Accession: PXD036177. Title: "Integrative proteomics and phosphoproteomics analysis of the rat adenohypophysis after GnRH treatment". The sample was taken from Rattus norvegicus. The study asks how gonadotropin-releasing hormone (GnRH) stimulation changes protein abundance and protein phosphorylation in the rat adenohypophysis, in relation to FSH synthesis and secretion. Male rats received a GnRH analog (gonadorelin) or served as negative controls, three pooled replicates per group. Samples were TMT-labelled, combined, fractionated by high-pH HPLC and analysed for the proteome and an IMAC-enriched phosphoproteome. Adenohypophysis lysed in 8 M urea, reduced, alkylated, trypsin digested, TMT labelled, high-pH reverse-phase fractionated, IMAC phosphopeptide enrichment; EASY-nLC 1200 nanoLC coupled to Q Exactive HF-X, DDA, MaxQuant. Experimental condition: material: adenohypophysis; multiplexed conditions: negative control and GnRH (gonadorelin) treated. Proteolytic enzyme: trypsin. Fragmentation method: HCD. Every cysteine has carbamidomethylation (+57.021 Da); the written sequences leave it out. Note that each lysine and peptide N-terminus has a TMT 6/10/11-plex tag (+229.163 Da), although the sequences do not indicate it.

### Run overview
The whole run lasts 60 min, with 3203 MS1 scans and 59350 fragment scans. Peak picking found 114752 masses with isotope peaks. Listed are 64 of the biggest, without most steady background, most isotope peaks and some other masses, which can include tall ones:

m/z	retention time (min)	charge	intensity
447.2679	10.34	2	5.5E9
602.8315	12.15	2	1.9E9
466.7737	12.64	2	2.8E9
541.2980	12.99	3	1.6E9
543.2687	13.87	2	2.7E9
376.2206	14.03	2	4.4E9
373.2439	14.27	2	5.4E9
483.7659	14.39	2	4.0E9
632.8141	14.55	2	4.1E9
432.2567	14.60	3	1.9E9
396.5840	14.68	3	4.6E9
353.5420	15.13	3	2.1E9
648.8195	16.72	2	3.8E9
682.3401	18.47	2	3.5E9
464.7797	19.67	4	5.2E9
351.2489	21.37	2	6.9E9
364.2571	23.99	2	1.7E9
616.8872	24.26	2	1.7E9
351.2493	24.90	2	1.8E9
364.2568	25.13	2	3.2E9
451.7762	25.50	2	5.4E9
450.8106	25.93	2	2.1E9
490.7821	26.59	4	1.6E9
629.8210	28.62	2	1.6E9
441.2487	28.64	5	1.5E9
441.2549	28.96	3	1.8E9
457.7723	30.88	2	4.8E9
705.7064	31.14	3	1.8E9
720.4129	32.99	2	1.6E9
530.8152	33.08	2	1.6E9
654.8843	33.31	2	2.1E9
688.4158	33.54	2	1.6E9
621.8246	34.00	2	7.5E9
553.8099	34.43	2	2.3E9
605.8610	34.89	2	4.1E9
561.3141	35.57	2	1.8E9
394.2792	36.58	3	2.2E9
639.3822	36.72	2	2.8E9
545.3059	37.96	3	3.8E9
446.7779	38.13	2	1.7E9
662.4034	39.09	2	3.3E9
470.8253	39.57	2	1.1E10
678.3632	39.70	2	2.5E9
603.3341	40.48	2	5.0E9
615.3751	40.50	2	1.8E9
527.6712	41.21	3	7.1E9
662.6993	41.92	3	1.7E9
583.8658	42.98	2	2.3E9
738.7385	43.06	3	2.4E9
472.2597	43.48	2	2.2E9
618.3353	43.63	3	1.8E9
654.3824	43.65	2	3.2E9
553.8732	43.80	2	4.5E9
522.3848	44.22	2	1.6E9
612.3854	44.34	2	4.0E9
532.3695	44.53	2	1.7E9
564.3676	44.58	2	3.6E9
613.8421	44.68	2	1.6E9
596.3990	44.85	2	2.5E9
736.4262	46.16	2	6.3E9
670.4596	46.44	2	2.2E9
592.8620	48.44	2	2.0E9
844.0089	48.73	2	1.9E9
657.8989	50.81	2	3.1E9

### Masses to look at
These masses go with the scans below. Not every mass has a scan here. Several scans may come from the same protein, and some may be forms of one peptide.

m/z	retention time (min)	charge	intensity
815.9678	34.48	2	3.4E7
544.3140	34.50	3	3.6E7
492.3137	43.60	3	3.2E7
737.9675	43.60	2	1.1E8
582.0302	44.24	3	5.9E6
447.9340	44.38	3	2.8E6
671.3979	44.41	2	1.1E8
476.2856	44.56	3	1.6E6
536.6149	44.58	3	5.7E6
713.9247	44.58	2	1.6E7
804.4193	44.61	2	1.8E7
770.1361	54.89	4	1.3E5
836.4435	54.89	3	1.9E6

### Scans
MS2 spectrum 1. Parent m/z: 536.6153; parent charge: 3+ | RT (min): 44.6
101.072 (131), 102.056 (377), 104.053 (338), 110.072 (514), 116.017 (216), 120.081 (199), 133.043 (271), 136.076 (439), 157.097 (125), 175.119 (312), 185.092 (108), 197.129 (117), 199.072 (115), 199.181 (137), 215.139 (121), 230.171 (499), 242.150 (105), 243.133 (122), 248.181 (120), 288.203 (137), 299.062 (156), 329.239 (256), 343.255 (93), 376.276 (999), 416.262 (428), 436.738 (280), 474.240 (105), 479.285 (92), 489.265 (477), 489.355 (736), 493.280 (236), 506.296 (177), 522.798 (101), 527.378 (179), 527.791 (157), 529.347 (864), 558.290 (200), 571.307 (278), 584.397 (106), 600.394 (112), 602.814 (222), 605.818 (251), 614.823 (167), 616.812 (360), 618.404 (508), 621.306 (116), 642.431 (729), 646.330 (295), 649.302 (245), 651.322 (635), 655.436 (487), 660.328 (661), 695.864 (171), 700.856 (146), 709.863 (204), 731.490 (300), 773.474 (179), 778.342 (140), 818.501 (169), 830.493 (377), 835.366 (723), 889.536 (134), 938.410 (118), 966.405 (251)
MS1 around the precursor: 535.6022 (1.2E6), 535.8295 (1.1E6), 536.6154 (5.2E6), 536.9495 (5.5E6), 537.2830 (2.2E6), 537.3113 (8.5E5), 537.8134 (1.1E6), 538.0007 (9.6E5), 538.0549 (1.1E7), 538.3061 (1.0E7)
Annotated peaks:
175.12 → y1
288.20 → y2
416.26 → y3
529.35 → y4
642.43 → y5
773.47 → y6
830.49 → y7
329.24 → b1
489.27 → b2
649.30 → b3
778.34 → b4
835.37 → b5
966.41 → b6
621.31 → a3
938.41 → a6
101.07 → imm Q
102.06 → imm E
104.05 → imm M
133.04 → imm C(cam)
230.17 → intact tag
Match: VCCEGMLIQLR
Assignment confidence: confident, 99%

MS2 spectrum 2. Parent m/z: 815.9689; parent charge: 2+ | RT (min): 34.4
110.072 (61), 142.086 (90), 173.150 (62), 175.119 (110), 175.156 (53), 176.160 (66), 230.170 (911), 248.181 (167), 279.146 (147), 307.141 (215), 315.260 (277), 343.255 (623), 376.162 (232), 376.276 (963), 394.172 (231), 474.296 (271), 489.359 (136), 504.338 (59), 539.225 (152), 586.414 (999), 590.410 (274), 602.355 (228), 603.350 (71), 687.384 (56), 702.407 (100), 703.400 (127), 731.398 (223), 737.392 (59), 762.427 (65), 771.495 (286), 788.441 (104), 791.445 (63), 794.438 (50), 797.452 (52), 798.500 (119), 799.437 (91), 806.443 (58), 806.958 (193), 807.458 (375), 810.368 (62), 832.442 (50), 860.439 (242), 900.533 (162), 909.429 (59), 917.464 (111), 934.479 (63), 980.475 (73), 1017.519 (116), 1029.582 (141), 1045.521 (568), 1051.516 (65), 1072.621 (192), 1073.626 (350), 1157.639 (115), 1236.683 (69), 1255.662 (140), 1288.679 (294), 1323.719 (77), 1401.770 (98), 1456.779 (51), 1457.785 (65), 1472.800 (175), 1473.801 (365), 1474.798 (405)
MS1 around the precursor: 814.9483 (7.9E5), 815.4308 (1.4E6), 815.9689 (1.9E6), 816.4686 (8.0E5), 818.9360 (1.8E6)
Annotated peaks:
376.28 → y1
489.36 → y2
586.41 → y3
771.50 → y5
900.53 → y6
1029.58 → y7
1157.64 → y8
1288.68 → y9
343.26 → b1
474.30 → b2
602.36 → b3
731.40 → b4
860.44 → b5
917.46 → b6
1045.52 → b7
1255.66 → b9
315.26 → a1
703.40 → a4
832.44 → a5
806.96 → precursor-H2O(2+)
807.46 → precursor-NH3(2+)
230.17 → intact tag
Match: IMQEEGQPLK
Assignment confidence: confident, 99%

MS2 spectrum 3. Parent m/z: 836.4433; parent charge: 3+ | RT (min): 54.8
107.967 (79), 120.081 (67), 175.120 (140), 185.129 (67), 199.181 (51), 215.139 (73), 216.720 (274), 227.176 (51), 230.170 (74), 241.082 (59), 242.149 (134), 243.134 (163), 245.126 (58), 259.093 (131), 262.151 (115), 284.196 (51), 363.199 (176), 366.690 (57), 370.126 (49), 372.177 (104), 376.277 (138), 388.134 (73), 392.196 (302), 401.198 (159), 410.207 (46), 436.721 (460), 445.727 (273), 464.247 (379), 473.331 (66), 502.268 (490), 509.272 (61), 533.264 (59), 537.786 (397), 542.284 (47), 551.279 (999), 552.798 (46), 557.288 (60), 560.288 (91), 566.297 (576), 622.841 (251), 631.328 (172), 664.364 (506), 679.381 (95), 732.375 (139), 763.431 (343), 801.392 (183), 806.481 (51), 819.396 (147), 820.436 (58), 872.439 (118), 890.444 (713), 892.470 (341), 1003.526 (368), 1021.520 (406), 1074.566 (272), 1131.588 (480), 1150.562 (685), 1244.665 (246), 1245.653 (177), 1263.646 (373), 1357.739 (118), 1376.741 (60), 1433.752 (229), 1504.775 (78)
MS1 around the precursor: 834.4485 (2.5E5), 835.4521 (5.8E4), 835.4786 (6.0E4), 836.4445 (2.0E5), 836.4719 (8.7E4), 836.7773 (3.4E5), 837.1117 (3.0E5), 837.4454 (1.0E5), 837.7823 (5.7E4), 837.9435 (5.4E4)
Annotated peaks:
175.12 → y1
262.15 → y2
363.20 → y3
464.25 → y4
551.28 → y5
664.36 → y6
763.43 → y7
892.47 → y8
1021.52 → y9
1150.56 → y10
1263.65 → y11
1376.74 → y12
1433.75 → y13
1504.78 → y14
560.29 → b3
631.33 → b4
732.38 → b5
890.44 → b7
1003.53 → b8
1074.57 → b9
1131.59 → b10
1244.67 → b11
245.13 → y2-NH3
533.26 → y5-H2O
542.28 → b3-H2O
801.39 → b6-H2O
872.44 → b7-H2O
185.13 → internal AL
199.18 → internal LL-CO
215.14 → internal LE-CO
227.18 → internal LL
241.08 → internal EE-H2O
242.15 → internal LAG
243.13 → internal LE
259.09 → internal EE
284.20 → internal GLL
370.13 → internal EEE-H2O
372.18 → internal LEE
388.13 → internal EEE
230.17 → intact tag
Match: NSEATSALAGLLEEEVLSTTSR
Assignment confidence: confident, 99%

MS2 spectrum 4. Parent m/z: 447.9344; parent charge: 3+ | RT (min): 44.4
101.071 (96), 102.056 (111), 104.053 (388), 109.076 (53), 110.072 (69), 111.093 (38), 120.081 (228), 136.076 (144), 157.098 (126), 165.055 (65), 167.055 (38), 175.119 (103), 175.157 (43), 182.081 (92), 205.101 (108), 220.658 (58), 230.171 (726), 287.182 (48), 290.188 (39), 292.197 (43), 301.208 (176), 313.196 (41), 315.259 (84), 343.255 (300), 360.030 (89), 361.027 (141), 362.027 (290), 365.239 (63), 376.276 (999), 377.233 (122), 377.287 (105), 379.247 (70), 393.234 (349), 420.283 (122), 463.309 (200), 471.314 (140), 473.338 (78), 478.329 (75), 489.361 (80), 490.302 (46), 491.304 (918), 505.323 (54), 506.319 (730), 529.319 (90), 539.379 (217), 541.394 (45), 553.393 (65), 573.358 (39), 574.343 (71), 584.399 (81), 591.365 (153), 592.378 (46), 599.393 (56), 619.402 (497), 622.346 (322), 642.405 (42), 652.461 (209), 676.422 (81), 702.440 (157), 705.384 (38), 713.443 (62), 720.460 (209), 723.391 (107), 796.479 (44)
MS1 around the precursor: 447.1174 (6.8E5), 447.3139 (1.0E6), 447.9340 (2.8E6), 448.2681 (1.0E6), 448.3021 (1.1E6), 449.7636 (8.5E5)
Annotated peaks:
376.28 → y1
491.30 → y2
622.35 → y3
723.39 → y4
393.23 → b1
506.32 → b2
619.40 → b3
705.38 → y4-H2O
702.44 → b4-H2O
365.24 → a1
478.33 → a2
104.05 → imm M
136.08 → imm Y
230.17 → intact tag
Match: YLLTMDK
Assignment confidence: confident, 99%

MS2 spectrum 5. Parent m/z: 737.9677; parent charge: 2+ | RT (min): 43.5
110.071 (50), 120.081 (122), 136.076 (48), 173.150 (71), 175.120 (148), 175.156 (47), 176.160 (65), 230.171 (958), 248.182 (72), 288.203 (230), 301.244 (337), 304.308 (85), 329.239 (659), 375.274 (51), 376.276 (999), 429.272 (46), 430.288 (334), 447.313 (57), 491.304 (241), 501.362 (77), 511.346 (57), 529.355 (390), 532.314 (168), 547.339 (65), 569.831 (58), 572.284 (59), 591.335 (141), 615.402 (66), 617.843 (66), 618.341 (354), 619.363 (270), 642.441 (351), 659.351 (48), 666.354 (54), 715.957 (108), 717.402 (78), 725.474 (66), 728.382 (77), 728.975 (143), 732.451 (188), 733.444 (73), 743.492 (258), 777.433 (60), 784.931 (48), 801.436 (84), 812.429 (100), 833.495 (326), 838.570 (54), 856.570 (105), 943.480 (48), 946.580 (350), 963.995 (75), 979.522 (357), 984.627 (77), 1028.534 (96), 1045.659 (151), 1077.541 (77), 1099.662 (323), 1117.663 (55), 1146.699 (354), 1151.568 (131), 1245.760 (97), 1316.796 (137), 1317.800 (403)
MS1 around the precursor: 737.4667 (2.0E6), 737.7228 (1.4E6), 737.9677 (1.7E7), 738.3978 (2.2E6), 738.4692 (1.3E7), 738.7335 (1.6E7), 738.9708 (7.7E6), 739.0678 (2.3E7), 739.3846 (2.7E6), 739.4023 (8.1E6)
Annotated peaks:
376.28 → y1
491.30 → y2
619.36 → y3
732.45 → y4
833.50 → y5
946.58 → y6
1045.66 → y7
1146.70 → y8
329.24 → b1
430.29 → b2
529.36 → b3
642.44 → b4
743.49 → b5
856.57 → b6
984.63 → b7
1099.66 → b8
511.35 → b3-H2O
725.47 → b5-H2O
838.57 → b6-H2O
301.24 → a1
501.36 → a3
230.17 → intact tag
Match: VTVLTLQDK
Assignment confidence: confident, 99%

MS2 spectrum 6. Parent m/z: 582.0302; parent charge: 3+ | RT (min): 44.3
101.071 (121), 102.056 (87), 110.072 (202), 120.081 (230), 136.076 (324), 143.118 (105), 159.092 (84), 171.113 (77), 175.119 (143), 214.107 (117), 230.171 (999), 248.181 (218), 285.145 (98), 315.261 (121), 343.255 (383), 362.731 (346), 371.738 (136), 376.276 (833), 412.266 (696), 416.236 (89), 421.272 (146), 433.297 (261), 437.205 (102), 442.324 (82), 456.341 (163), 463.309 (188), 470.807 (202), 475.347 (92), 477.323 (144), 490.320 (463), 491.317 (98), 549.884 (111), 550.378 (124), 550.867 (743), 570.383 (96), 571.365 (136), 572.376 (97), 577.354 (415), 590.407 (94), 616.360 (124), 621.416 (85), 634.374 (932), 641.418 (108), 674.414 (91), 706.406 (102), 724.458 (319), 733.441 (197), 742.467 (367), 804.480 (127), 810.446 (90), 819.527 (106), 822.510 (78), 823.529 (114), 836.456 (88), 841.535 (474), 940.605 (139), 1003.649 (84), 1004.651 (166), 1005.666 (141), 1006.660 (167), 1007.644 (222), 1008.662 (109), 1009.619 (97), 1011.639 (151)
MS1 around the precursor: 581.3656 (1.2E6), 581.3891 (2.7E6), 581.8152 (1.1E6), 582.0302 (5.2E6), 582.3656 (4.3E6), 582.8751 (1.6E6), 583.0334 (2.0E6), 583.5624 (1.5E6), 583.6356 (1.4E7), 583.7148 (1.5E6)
Annotated peaks:
376.28 → y1
433.30 → y2
490.32 → y3
577.35 → y4
634.37 → y5
733.44 → y6
804.48 → y7
442.32 → b2
570.38 → b3
641.42 → b4
742.47 → b5
841.54 → b6
940.61 → b7
1011.64 → b8
616.36 → y5-H2O
724.46 → b5-H2O
823.53 → b6-H2O
101.07 → imm Q
230.17 → intact tag
Match: VLQATVVAVGSGGK
Assignment confidence: probable, 95%

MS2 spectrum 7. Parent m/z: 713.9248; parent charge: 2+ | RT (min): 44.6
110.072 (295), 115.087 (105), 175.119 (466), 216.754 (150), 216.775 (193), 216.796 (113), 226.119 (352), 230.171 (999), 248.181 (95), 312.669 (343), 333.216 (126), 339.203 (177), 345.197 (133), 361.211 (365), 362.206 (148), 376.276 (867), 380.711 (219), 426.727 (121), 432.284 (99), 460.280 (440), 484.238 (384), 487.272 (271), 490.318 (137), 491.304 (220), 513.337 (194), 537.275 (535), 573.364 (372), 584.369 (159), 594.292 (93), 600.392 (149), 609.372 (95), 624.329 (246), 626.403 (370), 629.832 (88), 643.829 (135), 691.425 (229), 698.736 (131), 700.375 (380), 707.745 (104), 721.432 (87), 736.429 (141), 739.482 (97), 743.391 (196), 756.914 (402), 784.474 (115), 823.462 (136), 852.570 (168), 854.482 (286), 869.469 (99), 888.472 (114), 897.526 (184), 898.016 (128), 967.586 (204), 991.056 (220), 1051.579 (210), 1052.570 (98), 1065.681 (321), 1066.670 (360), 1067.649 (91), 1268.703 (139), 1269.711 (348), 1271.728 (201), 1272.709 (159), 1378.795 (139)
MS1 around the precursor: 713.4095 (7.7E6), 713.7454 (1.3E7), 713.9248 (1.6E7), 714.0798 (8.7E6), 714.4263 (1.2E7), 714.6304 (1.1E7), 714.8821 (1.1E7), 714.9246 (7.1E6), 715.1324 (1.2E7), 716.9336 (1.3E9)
Annotated peaks:
376.28 → y1
491.30 → y2
691.43 → y4
854.48 → y5
361.21 → b1
460.28 → b2
573.36 → b3
736.43 → b4
823.46 → b5
1051.58 → b7
333.22 → a1
432.28 → a2
230.17 → intact tag
Match: MVIYSIDK
Assignment confidence: confident, 99%

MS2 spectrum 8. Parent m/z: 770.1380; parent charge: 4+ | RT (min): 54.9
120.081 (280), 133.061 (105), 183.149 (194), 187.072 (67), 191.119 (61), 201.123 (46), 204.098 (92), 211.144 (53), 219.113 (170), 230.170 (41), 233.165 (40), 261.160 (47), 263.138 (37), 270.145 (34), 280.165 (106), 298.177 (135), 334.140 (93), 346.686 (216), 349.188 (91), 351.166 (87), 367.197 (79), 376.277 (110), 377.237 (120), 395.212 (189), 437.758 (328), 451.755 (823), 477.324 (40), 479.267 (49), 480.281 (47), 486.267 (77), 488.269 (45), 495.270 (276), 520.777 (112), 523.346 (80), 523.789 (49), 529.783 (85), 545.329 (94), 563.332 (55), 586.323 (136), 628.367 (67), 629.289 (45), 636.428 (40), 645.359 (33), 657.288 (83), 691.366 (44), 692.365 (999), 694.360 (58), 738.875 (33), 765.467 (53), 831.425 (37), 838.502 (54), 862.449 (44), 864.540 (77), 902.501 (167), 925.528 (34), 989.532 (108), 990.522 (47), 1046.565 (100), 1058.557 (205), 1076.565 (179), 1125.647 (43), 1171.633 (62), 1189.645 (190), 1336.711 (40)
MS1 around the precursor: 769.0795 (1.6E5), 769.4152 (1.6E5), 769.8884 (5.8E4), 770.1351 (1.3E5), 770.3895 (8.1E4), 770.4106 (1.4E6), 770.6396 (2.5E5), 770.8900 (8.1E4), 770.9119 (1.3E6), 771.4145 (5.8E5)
Annotated peaks:
376.28 → y1
477.32 → y2
563.33 → b3
862.45 → b6
1046.57 → b8
545.33 → b3-H2O
230.17 → intact tag
Match: YGLPDSLAILSEMGEVTEGM[Oxidation]M[Oxidation]DTK
Assignment confidence: unlikely, 35%
Could also be: YGLPDSLAILSEM[Oxidation]GEVTEGMM[Oxidation]DTK [unlikely, 10%]; YGLPDSLAILSEM[Oxidation]GEVTEGM[Oxidation]MDTK [unlikely, 10%]; another sequence or form [possible, 45%]
Localization is not certain.

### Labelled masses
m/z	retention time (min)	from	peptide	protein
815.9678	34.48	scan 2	IMQEEGQPLK	Ccdc47
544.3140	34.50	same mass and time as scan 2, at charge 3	IMQEEGQPLK	Ccdc47
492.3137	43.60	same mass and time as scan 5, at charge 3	VTVLTLQDK	Uba2
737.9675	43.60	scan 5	VTVLTLQDK	Uba2
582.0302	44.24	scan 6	VLQATVVAVGSGGK	Hspe1
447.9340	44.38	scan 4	YLLTMDK	Uba2
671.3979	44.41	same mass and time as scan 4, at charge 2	YLLTMDK	Uba2
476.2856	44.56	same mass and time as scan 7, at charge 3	MVIYSIDK	Ccdc47
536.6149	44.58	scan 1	VCCEGMLIQLR	Ccdc47
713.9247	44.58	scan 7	MVIYSIDK	Ccdc47
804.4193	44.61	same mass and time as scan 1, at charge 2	VCCEGMLIQLR	Ccdc47
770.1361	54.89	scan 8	YGLPDSLAILSEMGEVTEGM[Oxidation]M[Oxidation]DTK (only a guess)	Ccdc47, if the peptide is right
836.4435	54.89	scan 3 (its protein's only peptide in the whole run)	NSEATSALAGLLEEEVLSTTSR	Wdr35 (rests on one peptide)

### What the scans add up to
- Scans 1, 2 and 7: 3 peptides of PAT complex subunit CCDC47 (Ccdc47, Q5U2X6). These scans cover residues 213-223, 342-351 and 385-392 of its 483 residues. Scan 8 may belong here too.
- Scans 4 and 5: 2 peptides of SUMO-activating enzyme subunit 2 (Uba2, B1WC32). These scans cover residues 265-271 and 458-466 of its 639 residues.